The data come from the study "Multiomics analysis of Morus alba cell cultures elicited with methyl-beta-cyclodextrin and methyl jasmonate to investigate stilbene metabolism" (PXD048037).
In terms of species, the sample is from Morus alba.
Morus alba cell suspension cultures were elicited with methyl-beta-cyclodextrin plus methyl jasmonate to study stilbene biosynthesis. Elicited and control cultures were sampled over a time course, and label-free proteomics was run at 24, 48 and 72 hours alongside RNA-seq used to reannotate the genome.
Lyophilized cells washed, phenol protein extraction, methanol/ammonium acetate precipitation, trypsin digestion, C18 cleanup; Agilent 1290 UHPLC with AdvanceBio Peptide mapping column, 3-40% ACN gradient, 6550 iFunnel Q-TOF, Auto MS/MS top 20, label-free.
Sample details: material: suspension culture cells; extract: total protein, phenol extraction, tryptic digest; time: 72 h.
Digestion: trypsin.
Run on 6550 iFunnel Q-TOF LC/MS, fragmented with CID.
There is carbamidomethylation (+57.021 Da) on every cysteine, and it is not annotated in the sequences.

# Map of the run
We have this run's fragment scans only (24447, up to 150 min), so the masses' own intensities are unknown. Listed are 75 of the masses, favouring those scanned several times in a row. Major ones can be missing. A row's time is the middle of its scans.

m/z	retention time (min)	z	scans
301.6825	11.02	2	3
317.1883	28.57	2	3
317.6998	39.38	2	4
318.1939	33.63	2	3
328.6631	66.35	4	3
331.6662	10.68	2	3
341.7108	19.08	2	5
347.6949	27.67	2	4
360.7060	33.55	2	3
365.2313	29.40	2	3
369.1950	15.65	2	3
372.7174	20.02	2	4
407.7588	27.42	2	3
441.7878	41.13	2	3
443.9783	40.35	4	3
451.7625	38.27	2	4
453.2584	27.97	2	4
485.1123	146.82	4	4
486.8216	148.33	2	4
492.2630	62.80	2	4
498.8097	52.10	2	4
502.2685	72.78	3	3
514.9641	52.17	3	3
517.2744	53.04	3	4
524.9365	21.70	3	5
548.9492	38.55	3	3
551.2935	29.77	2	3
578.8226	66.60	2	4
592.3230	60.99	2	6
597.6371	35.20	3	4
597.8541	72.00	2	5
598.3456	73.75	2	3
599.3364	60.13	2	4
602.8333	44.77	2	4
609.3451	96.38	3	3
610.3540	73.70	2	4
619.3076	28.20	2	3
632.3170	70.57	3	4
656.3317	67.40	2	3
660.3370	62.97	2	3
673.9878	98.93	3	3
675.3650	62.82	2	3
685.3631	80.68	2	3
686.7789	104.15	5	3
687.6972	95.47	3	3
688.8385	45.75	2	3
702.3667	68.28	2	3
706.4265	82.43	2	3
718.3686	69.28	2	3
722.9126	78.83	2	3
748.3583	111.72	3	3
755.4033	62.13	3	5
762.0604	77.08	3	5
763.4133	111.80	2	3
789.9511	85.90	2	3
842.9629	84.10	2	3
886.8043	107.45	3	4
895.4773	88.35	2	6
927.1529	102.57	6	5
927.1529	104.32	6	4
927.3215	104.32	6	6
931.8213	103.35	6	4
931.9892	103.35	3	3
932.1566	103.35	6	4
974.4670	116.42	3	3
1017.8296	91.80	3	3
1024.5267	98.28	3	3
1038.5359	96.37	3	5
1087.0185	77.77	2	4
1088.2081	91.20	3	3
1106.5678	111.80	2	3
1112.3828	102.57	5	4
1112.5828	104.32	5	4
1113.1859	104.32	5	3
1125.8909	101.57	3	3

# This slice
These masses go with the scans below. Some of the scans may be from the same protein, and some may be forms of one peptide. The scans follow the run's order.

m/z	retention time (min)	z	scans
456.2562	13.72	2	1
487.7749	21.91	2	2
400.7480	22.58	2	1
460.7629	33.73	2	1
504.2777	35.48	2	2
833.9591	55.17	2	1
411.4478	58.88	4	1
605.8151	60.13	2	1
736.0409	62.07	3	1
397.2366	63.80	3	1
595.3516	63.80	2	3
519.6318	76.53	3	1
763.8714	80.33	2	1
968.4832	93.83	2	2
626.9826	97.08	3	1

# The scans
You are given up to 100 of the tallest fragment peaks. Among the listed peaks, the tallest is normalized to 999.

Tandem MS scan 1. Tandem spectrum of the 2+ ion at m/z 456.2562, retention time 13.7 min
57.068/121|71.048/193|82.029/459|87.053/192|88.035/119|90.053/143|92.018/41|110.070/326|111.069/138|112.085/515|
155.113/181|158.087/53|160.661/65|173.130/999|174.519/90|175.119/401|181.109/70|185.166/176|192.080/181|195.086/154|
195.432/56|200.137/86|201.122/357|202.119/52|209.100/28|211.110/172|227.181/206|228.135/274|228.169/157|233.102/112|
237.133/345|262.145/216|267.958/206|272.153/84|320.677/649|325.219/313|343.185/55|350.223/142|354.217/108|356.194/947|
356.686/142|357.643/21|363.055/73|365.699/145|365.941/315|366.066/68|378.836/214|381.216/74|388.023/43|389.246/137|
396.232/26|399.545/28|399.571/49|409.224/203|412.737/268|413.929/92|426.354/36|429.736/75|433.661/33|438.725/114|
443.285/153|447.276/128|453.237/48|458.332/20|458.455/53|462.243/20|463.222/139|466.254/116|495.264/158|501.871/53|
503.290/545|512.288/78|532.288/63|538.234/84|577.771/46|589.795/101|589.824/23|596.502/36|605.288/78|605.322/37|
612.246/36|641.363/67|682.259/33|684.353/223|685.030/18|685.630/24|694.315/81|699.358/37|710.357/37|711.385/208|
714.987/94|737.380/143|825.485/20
Interpreted peaks: [(175.119, "y(1)+ +R"), (389.246, "y(3)+ +LT"), (503.290, "y(5)+ +GG"), (320.677, "y(6)++ +H"), (711.385, "y(7)+ +A"), (356.194, "y(7)++"), (412.737, "y(8)++ +L"), (201.122, "b(2)+ +SL"), (272.153, "b(3)+ +A"), (737.380, "b(8)+"), (173.130, "a(2)+"), (110.070, "H immonium"), (112.085, "R-NH3 immonium")]
Match: SLAHGGLTR [0.95]
Protein: 40S ribosomal protein S12 (L484_003301, W9RC98, Morus notabilis)

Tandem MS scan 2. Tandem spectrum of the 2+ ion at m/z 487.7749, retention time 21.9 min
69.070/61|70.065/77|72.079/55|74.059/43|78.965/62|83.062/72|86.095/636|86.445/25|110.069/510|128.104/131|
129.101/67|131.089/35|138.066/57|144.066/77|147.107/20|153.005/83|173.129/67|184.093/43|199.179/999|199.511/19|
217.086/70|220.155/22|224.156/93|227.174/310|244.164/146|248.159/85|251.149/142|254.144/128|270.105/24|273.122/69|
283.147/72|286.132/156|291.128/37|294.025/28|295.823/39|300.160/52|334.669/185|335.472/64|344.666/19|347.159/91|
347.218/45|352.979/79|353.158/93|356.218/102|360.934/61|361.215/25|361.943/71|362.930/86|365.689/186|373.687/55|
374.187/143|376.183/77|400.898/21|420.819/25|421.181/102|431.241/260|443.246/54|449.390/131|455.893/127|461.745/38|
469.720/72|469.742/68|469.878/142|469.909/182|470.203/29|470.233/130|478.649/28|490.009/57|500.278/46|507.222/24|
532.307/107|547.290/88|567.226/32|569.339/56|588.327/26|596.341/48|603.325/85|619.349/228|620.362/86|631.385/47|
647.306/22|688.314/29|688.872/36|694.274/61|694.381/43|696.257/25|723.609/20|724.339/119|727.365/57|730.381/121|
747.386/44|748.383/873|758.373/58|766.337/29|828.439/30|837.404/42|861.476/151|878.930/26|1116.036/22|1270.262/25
Interpreted peaks: [(248.159, "y(2)+ +TK"), (532.307, "y(5)+ +GQV"), (619.349, "y(6)+ +S"), (748.383, "y(7)+ +E"), (861.476, "y(8)+ +L"), (431.241, "y(8)++"), (227.174, "b(2)+ +LL"), (356.218, "b(3)+ +E"), (443.246, "b(4)+ +S"), (500.278, "b(5)+ +G"), (828.439, "b(8)+ +QVT"), (129.101, "y(1)-H2O+"), (730.381, "y(7)-H2O+"), (365.689, "y(7)-H2O++"), (199.179, "a(2)+"), (72.079, "V immonium"), (74.059, "T immonium"), (86.095, "L/I immonium")]
Match: LLESGQVTK [0.90]
Protein: 2-oxoglutarate dehydrogenase, mitochondrial (L484_025386, W9R2F3, Morus notabilis)

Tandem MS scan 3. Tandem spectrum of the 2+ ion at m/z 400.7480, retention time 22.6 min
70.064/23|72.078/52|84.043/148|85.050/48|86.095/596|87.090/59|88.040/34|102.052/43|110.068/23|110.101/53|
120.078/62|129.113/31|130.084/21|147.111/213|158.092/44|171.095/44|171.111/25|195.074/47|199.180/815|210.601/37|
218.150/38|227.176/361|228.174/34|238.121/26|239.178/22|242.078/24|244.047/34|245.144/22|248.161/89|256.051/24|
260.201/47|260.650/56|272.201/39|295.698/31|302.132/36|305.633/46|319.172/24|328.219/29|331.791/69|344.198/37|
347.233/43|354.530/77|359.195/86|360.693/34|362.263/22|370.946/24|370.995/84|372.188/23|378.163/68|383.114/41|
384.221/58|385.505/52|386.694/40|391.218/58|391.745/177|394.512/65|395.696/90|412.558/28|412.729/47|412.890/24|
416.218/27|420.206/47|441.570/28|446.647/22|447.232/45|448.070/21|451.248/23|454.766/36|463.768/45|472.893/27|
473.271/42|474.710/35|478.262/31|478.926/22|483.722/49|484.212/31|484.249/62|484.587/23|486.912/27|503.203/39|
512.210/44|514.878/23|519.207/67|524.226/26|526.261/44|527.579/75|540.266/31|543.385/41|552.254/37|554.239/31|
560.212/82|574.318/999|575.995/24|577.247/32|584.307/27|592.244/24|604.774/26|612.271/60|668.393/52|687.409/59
Interpreted peaks: nothing assigned
Match: unassigned

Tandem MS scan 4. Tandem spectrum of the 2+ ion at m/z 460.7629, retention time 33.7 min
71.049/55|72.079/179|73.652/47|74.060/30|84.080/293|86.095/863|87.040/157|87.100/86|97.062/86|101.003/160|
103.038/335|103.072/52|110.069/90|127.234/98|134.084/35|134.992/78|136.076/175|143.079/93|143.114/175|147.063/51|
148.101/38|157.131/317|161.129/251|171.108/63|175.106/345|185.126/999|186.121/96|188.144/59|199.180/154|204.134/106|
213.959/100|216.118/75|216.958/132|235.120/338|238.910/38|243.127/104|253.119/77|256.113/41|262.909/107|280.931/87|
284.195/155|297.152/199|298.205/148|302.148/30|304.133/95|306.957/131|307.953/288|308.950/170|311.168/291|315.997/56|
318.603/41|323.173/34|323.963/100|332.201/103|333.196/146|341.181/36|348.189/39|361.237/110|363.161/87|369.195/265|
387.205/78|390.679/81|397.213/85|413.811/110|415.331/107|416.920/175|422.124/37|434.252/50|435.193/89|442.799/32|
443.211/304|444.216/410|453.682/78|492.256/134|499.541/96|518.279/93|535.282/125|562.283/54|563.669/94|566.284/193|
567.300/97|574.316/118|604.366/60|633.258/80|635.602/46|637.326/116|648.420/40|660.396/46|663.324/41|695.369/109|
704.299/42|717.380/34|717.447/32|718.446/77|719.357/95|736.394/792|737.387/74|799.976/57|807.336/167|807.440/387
Interpreted peaks: [(204.134, "y(2)+ +GK"), (566.284, "y(5)+ +SFQ"), (637.326, "y(6)+ +A"), (736.394, "y(7)+ +V"), (807.440, "y(8)+ +A"), (185.126, "b(2)+ +IA"), (284.195, "b(3)+ +V"), (717.380, "b(7)+"), (186.121, "y(2)-H2O+"), (719.357, "y(7)-NH3+"), (157.131, "a(2)+"), (363.161, "internal SFQ"), (72.079, "V immonium"), (84.080, "K-NH3 immonium"), (86.095, "L/I immonium"), (87.100, "L/I immonium M+1")]
Match: IAVASFQGK [0.90]
Protein: Protein TolB (L484_023906, W9RDL6, Morus notabilis)

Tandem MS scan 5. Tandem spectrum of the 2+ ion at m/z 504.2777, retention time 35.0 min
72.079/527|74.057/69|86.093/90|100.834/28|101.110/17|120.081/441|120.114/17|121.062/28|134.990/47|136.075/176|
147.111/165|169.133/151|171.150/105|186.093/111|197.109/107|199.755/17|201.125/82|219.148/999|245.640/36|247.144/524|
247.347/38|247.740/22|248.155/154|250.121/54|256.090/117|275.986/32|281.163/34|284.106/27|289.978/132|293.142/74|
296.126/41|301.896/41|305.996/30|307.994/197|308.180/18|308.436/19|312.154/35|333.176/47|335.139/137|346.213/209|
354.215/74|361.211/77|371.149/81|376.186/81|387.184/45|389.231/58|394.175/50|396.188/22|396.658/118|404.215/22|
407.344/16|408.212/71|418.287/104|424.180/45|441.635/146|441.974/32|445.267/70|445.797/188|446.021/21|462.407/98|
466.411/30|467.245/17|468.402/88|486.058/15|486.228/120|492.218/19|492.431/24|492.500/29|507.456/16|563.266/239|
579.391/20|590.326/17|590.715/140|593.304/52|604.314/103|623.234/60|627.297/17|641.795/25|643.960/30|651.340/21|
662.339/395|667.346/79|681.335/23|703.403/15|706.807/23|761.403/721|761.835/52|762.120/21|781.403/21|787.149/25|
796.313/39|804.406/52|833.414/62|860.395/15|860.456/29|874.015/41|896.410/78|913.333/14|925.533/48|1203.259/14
Interpreted peaks: [(147.111, "y(1)+ +K"), (563.266, "y(5)+"), (662.339, "y(6)+ +V"), (761.403, "y(7)+ +V"), (860.456, "y(8)+ +V"), (247.144, "b(2)+ +FV"), (346.213, "b(3)+ +V"), (219.148, "a(2)+"), (72.079, "V immonium"), (120.081, "F immonium")]
Match: FVVVADETK [0.98]
Protein: ribose-5-phosphate isomerase (L484_024593, W9RQW9, Morus notabilis)

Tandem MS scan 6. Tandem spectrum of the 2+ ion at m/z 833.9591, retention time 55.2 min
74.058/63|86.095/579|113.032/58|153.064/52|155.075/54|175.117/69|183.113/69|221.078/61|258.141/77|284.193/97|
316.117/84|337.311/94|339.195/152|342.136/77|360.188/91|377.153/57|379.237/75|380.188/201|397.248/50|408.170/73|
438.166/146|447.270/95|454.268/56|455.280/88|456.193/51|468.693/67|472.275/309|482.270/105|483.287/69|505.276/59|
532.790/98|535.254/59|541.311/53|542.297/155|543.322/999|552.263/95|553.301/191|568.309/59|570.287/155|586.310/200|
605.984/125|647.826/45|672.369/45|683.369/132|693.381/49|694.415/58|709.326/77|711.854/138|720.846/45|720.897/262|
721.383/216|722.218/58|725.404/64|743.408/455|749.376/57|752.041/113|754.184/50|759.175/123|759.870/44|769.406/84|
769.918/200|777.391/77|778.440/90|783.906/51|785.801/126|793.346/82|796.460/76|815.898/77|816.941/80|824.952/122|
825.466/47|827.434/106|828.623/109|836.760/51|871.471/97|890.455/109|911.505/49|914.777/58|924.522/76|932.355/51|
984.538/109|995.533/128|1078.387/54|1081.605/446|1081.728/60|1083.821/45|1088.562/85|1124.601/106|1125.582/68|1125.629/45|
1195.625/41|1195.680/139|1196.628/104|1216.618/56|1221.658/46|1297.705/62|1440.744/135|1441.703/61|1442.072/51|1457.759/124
Interpreted peaks: [(175.117, "y(1)+ +R"), (543.322, "y(5)+"), (672.369, "y(6)+ +E"), (743.408, "y(7)+ +A"), (871.471, "y(8)+ +Q"), (984.538, "y(9)+ +L"), (1081.605, "y(10)+ +P"), (541.311, "y(10)++"), (1195.625, "y(11)+ +N"), (1440.744, "y(14)+ +GST"), (284.193, "b(3)+ +LIG"), (472.275, "b(5)+ +ST"), (586.310, "b(6)+ +N"), (683.369, "b(7)+ +P"), (796.460, "b(8)+ +L"), (924.522, "b(9)+ +Q"), (995.533, "b(10)+ +A"), (1124.601, "b(11)+ +E"), (1221.658, "b(12)+ +P"), (725.404, "y(7)-H2O+"), (532.790, "y(10)-NH3++"), (454.268, "b(5)-H2O+"), (568.309, "b(6)-H2O+"), (778.440, "b(8)-H2O+"), (824.952, "precursor-H2O++"), (86.095, "L/I immonium")]
Match: LIGSTNPLQAEPGTIR [0.99]
Protein: Nucleoside diphosphate kinase (L484_006917, W9SFA4, Morus notabilis)

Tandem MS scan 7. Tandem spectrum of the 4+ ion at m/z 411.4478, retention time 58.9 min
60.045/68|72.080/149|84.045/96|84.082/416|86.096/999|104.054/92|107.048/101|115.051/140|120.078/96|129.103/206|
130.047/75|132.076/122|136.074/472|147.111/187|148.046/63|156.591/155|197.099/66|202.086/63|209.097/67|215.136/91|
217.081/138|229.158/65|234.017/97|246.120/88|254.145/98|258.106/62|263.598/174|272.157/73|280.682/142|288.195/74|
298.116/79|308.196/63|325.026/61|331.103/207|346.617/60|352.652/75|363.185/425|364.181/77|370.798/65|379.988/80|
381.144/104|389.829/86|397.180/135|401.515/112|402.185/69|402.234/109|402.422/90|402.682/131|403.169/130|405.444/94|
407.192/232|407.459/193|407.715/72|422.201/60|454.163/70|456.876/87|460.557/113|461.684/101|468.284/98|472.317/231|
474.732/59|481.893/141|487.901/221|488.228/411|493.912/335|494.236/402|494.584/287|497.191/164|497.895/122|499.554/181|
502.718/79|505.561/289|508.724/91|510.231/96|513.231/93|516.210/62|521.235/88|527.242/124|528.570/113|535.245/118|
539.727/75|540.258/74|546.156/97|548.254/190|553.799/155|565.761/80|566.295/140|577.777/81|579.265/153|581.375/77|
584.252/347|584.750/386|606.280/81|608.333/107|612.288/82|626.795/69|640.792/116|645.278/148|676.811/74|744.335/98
Interpreted peaks: [(147.111, "y(1)+ +K"), (363.185, "y(3)+ +SE"), (521.235, "y(9)++"), (577.777, "y(10)++ +L"), (493.912, "y(13)+++ +THS"), (402.185, "b(3)+ +YTH"), (584.252, "b(10)++"), (640.792, "b(11)++ +L"), (129.103, "y(1)-H2O+"), (612.288, "y(11)-H2O++"), (407.192, "precursor-NH3++++"), (548.254, "precursor+++"), (60.045, "S immonium"), (84.045, "E-H2O immonium"), (84.082, "K-NH3 immonium"), (86.096, "L/I immonium"), (136.074, "Y immonium"), (584.750, "b(10)++ M+1")]
Match: YTHSLGLELDLSEK + a calcium ion in place of two protons (+37.947 Da) (site open) [0.90]
Protein: Glutaredoxin-dependent peroxiredoxin (L484_001936, W9SEV0, Morus notabilis)

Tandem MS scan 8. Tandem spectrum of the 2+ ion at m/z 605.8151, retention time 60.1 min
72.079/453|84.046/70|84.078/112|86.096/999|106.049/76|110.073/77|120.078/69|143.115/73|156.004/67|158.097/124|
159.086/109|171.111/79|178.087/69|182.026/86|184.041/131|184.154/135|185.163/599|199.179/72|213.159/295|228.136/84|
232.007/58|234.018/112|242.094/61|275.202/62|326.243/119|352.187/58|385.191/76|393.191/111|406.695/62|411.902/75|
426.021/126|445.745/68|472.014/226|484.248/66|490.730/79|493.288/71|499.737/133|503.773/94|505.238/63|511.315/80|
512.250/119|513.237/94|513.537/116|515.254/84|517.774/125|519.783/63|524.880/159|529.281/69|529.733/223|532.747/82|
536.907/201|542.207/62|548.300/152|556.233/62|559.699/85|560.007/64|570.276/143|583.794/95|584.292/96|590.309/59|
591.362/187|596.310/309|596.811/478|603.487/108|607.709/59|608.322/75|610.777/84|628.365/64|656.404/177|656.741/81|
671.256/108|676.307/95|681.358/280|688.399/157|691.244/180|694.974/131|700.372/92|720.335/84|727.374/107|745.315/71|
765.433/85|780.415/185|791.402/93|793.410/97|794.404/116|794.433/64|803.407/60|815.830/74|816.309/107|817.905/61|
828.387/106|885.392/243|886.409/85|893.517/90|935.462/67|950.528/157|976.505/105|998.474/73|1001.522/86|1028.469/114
Interpreted peaks: nothing assigned
Match: no confident match

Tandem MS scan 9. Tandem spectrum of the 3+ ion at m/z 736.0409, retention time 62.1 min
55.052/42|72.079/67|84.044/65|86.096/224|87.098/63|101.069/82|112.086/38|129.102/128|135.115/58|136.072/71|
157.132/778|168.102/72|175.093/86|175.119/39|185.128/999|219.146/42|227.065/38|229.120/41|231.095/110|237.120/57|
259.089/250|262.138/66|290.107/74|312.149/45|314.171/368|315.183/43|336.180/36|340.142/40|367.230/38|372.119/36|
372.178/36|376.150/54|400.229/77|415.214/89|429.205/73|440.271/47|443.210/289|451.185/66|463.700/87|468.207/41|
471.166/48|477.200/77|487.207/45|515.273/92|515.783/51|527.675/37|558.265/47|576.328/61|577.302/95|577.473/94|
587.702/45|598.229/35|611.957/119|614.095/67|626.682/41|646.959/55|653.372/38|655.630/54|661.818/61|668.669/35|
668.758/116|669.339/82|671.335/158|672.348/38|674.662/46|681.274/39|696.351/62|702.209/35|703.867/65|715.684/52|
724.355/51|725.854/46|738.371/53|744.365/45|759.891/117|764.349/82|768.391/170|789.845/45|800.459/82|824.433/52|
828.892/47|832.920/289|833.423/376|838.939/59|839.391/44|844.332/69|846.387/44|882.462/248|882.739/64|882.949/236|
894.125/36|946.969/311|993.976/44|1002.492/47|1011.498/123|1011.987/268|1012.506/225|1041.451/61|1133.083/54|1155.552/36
Interpreted peaks: [(175.119, "y(1)+ +R"), (336.180, "y(6)++"), (400.229, "y(7)++ +K"), (515.273, "y(9)++ +MV"), (703.867, "y(12)++ +TYI"), (832.920, "y(14)++ +EE"), (882.462, "y(15)++ +V"), (946.969, "y(16)++ +E"), (1011.498, "y(17)++ +E"), (674.662, "y(17)+++"), (185.128, "b(2)+ +AL"), (314.171, "b(3)+ +E"), (443.210, "b(4)+ +E"), (671.335, "b(6)+ +VE"), (768.391, "b(13)++"), (1012.506, "y(9)-NH3+"), (759.891, "y(13)-NH3++"), (1002.492, "y(17)-H2O++"), (157.132, "a(2)+"), (229.120, "internal EV"), (372.178, "internal LEE"), (487.207, "internal EEVE"), (72.079, "V immonium"), (84.044, "E-H2O immonium"), (86.096, "L/I immonium"), (101.069, "Q immonium"), (112.086, "R-NH3 immonium"), (833.423, "y(14)++ M+1")]
Match: ALEEVEETYIMVKPDGVQR [0.99]
Protein: Nucleoside diphosphate kinase (L484_006917, W9SFA4, Morus notabilis)

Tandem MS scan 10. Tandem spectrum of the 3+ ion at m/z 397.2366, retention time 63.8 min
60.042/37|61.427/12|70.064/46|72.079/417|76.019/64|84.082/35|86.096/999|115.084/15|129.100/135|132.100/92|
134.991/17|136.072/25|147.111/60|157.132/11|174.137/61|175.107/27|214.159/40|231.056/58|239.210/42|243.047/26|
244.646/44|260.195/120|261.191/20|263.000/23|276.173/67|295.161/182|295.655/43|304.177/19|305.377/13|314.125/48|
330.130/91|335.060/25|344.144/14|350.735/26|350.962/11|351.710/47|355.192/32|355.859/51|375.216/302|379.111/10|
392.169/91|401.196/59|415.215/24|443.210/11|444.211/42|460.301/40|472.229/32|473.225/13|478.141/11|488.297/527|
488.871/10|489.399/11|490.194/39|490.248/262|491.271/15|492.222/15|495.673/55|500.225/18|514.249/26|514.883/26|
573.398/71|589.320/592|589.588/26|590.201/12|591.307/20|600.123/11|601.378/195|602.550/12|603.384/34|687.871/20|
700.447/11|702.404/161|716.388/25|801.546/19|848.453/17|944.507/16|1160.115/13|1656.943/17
Interpreted peaks: [(147.111, "y(1)+ +K"), (260.195, "y(2)+ +L"), (490.248, "y(4)+ +DD"), (589.320, "y(5)+ +V"), (295.161, "y(5)++"), (702.404, "y(6)+ +L"), (351.710, "y(6)++"), (304.177, "b(2)+ +RF"), (375.216, "b(3)+ +A"), (488.297, "b(4)+ +L"), (601.378, "b(5)+ +L"), (700.447, "b(6)+ +V"), (350.735, "b(6)++"), (129.100, "y(1)-H2O+"), (473.225, "y(4)-NH3+"), (460.301, "a(4)+"), (330.130, "internal VDD"), (344.144, "internal DDL"), (443.210, "internal LVDD"), (72.079, "V immonium"), (84.082, "K-NH3 immonium"), (86.096, "L/I immonium")]
Match: RFALLVDDLK [0.99]
Protein: Glutaredoxin-dependent peroxiredoxin (L484_001936, W9SEV0, Morus notabilis)

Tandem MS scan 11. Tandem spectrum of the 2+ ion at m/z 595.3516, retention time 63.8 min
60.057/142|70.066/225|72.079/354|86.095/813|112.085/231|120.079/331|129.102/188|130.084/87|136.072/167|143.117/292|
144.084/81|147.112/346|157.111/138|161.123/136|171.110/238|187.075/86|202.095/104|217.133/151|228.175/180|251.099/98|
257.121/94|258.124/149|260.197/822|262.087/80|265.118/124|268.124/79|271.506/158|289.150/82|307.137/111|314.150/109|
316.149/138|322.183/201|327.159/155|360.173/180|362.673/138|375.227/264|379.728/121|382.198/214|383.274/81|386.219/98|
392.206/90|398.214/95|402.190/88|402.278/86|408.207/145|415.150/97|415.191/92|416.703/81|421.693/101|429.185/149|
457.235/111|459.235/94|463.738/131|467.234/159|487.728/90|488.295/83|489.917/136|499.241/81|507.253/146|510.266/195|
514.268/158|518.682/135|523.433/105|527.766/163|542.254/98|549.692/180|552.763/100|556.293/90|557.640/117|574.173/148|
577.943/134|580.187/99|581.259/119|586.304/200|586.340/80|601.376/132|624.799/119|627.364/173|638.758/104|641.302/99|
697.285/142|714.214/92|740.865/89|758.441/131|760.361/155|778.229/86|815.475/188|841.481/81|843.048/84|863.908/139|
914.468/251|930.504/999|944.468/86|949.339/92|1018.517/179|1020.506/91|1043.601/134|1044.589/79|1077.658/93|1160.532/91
Same neutral mass as scan 10, at another charge and at about the same time. The peaks in common include that scan's b(4)+, b(5)+, y(1)+ and y(2)+.
Interpreted peaks: [(147.112, "y(1)+ +K"), (260.197, "y(2)+ +L"), (375.227, "y(3)+ +D"), (488.295, "b(4)+"), (601.376, "b(5)+ +L"), (815.475, "b(7)+ +VD"), (930.504, "b(8)+ +D"), (1043.601, "b(9)+ +L"), (129.102, "y(1)-H2O+"), (130.084, "y(1)-NH3+"), (457.235, "b(8)-NH3++"), (586.340, "precursor-H2O++"), (72.079, "V immonium"), (86.095, "L/I immonium"), (120.079, "F immonium")]
Match: RFALLVDDLK [0.95]
Protein: Glutaredoxin-dependent peroxiredoxin (L484_001936, W9SEV0, Morus notabilis)

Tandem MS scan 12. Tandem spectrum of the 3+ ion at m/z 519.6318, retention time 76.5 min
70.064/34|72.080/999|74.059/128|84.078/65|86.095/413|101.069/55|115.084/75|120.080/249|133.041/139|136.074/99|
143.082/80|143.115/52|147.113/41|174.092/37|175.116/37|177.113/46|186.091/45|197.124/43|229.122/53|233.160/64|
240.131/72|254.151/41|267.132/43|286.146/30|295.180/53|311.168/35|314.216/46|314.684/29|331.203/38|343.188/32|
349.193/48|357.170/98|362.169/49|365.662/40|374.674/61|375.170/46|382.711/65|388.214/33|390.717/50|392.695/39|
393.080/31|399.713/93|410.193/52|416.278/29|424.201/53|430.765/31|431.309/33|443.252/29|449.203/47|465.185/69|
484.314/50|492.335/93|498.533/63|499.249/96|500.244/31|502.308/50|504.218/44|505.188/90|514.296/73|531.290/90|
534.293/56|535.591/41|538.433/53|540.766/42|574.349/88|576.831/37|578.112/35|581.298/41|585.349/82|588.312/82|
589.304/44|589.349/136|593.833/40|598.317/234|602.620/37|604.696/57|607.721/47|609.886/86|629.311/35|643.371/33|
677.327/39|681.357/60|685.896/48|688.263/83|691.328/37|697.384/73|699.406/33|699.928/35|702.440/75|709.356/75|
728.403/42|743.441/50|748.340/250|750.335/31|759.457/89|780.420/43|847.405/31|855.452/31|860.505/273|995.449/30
Interpreted peaks: nothing assigned
Match: unassigned

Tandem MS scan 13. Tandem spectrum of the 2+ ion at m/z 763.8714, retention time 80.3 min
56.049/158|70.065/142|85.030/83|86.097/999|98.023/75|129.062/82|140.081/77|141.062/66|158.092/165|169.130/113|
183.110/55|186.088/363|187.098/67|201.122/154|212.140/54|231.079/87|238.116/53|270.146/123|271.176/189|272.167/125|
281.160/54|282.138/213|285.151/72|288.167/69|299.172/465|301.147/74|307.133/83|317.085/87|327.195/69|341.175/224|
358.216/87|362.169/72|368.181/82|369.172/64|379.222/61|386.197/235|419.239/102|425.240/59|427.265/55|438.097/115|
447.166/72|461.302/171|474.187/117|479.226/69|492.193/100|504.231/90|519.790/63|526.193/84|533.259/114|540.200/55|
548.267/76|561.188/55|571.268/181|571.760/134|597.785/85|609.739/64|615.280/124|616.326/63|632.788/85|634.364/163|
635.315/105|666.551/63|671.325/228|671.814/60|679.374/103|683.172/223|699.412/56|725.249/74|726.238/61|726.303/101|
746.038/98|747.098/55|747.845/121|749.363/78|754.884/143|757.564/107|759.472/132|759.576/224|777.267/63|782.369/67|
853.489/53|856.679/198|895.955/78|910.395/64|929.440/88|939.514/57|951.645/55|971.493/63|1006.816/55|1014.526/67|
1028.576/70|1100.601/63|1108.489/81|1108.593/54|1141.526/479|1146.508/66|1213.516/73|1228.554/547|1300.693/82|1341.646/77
Interpreted peaks: [(272.167, "y(2)+ +PR"), (419.239, "y(3)+ +F"), (635.315, "y(5)+ +SE"), (782.369, "y(6)+ +F"), (929.440, "y(7)+ +F"), (1141.526, "y(9)+ +PD"), (571.268, "y(9)++"), (1228.554, "y(10)+ +S"), (1341.646, "y(11)+ +L"), (671.325, "y(11)++"), (186.088, "b(2)+ +NA"), (299.172, "b(3)+ +L"), (386.197, "b(4)+ +S"), (1108.489, "b(10)+"), (281.160, "b(3)-H2O+"), (369.172, "b(4)-NH3+"), (158.092, "a(2)+"), (271.176, "a(3)+"), (70.065, "P immonium"), (86.097, "L/I immonium")]
Match: NALSPDFFSEFPR [0.99]
Protein: Delta(3,5)-Delta(2,4)-dienoyl-CoA isomerase (L484_017491, W9QLC1, Morus notabilis)

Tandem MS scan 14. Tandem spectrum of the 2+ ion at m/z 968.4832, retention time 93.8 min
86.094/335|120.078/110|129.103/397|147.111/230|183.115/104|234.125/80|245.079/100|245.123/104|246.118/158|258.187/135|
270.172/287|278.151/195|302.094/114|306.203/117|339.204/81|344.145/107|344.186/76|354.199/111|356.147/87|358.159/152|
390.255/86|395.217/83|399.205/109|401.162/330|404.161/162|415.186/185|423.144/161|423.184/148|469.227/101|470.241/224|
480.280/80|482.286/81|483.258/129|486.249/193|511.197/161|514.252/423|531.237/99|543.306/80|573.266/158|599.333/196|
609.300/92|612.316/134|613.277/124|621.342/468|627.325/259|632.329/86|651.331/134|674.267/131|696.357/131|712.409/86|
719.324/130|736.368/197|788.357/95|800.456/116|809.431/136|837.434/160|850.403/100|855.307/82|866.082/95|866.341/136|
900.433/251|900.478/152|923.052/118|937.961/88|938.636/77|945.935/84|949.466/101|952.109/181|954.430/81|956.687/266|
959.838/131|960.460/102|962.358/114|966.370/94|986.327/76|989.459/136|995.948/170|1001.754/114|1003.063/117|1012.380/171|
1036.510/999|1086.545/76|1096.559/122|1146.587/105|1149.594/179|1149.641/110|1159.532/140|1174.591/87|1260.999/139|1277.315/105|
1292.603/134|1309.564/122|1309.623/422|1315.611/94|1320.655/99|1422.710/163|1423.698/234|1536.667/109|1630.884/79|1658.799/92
Interpreted peaks: [(147.111, "y(1)+ +K"), (278.151, "y(2)+ +M"), (621.342, "y(5)+ +PFV"), (736.368, "y(6)+ +D"), (850.403, "y(7)+ +N"), (949.466, "y(8)+ +V"), (1036.510, "y(9)+ +S"), (1149.594, "y(10)+ +I"), (1309.623, "y(11)+ +C"), (1422.710, "y(12)+ +L"), (401.162, "b(4)+"), (514.252, "b(5)+ +L"), (627.325, "b(6)+ +L"), (900.433, "b(8)+ +CI"), (1086.545, "b(10)+ +SV"), (1315.611, "b(12)+ +ND"), (1658.799, "b(15)+ +PFV"), (1292.603, "y(11)-NH3+"), (129.103, "a(2)+"), (486.249, "a(5)+"), (599.333, "a(6)+"), (344.145, "internal VDE"), (358.159, "internal DEL"), (86.094, "L/I immonium"), (120.078, "F immonium")]
Match: GVDELLCISVNDPFVMK [0.99]
Protein: Glutaredoxin-dependent peroxiredoxin (L484_001936, W9SEV0, Morus notabilis)

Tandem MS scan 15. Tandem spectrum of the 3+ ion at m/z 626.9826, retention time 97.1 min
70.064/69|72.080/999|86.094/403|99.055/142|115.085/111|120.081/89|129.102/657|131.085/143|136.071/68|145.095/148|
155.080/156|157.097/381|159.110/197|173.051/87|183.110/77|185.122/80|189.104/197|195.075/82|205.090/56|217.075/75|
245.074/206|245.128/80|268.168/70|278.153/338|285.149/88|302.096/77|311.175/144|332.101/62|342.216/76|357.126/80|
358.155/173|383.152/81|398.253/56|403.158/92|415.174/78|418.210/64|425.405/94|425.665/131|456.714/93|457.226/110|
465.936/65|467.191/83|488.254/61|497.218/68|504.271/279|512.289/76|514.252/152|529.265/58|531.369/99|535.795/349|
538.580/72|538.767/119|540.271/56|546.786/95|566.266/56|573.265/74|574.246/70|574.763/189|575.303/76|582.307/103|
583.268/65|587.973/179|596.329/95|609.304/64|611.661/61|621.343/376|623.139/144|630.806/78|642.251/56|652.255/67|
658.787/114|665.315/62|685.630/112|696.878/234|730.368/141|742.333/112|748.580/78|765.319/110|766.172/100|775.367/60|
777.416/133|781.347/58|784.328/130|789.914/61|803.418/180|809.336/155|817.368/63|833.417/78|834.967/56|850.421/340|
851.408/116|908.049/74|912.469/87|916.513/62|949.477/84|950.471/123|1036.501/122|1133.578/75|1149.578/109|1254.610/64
Against scan 14, this peptide measures about 57.03 Da lighter. Recurring here: scan 14's y(2)+, y(5)+, y(7)+, y(8)+, y(9)+ and y(10)+. Moved by the same mass: that scan's b(5)+ to 457.226 (b(4)+ here).
Interpreted peaks: [(278.153, "y(2)+ +MK"), (621.343, "y(5)+ +PFV"), (311.175, "y(5)++"), (850.421, "y(7)+ +ND"), (949.477, "y(8)+ +V"), (1036.501, "y(9)+ +S"), (1149.578, "y(10)+ +I"), (575.303, "y(10)++"), (457.226, "b(4)+"), (129.102, "y(1)-H2O+"), (70.064, "P immonium"), (72.080, "V immonium"), (86.094, "L/I immonium"), (120.081, "F immonium")]
Match: VDELLCISVNDPFVMK [0.85]
Protein: Glutaredoxin-dependent peroxiredoxin (L484_001936, W9SEV0, Morus notabilis)

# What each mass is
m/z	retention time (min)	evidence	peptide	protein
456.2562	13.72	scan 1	SLAHGGLTR	40S ribosomal protein S12 (W9RC98)
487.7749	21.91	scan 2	LLESGQVTK	2-oxoglutarate dehydrogenase, mitochondrial (W9R2F3)
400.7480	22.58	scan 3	no label	-
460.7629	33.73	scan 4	IAVASFQGK	Protein TolB (W9RDL6)
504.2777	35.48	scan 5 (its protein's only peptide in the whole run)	FVVVADETK	ribose-5-phosphate isomerase (W9RQW9) (rests on one peptide)
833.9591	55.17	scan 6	LIGSTNPLQAEPGTIR	Nucleoside diphosphate kinase (W9SFA4)
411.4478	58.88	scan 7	YTHSLGLELDLSEK + a calcium ion in place of two protons (+37.947 Da) (site open)	Glutaredoxin-dependent peroxiredoxin (W9SEV0)
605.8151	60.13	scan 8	no label	-
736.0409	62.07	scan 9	ALEEVEETYIMVKPDGVQR	Nucleoside diphosphate kinase (W9SFA4)
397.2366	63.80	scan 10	RFALLVDDLK	Glutaredoxin-dependent peroxiredoxin (W9SEV0)
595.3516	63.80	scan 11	RFALLVDDLK	Glutaredoxin-dependent peroxiredoxin (W9SEV0)
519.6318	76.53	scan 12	no label	-
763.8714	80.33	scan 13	NALSPDFFSEFPR	Delta(3,5)-Delta(2,4)-dienoyl-CoA isomerase (W9QLC1)
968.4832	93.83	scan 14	GVDELLCISVNDPFVMK	Glutaredoxin-dependent peroxiredoxin (W9SEV0)
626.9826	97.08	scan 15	VDELLCISVNDPFVMK	Glutaredoxin-dependent peroxiredoxin (W9SEV0)

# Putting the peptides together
- Scans 6 and 9: 2 peptides of Nucleoside diphosphate kinase (L484_006917, W9SFA4, Morus notabilis). These scans cover residues 83-101 and 173-188 of its 235 residues.
- Scans 7, 10, 11, 14 and 15: 4 peptides of Glutaredoxin-dependent peroxiredoxin (L484_001936, W9SEV0, Morus notabilis). These scans cover residues 70-86, 108-121 and 129-138 of its 162 residues.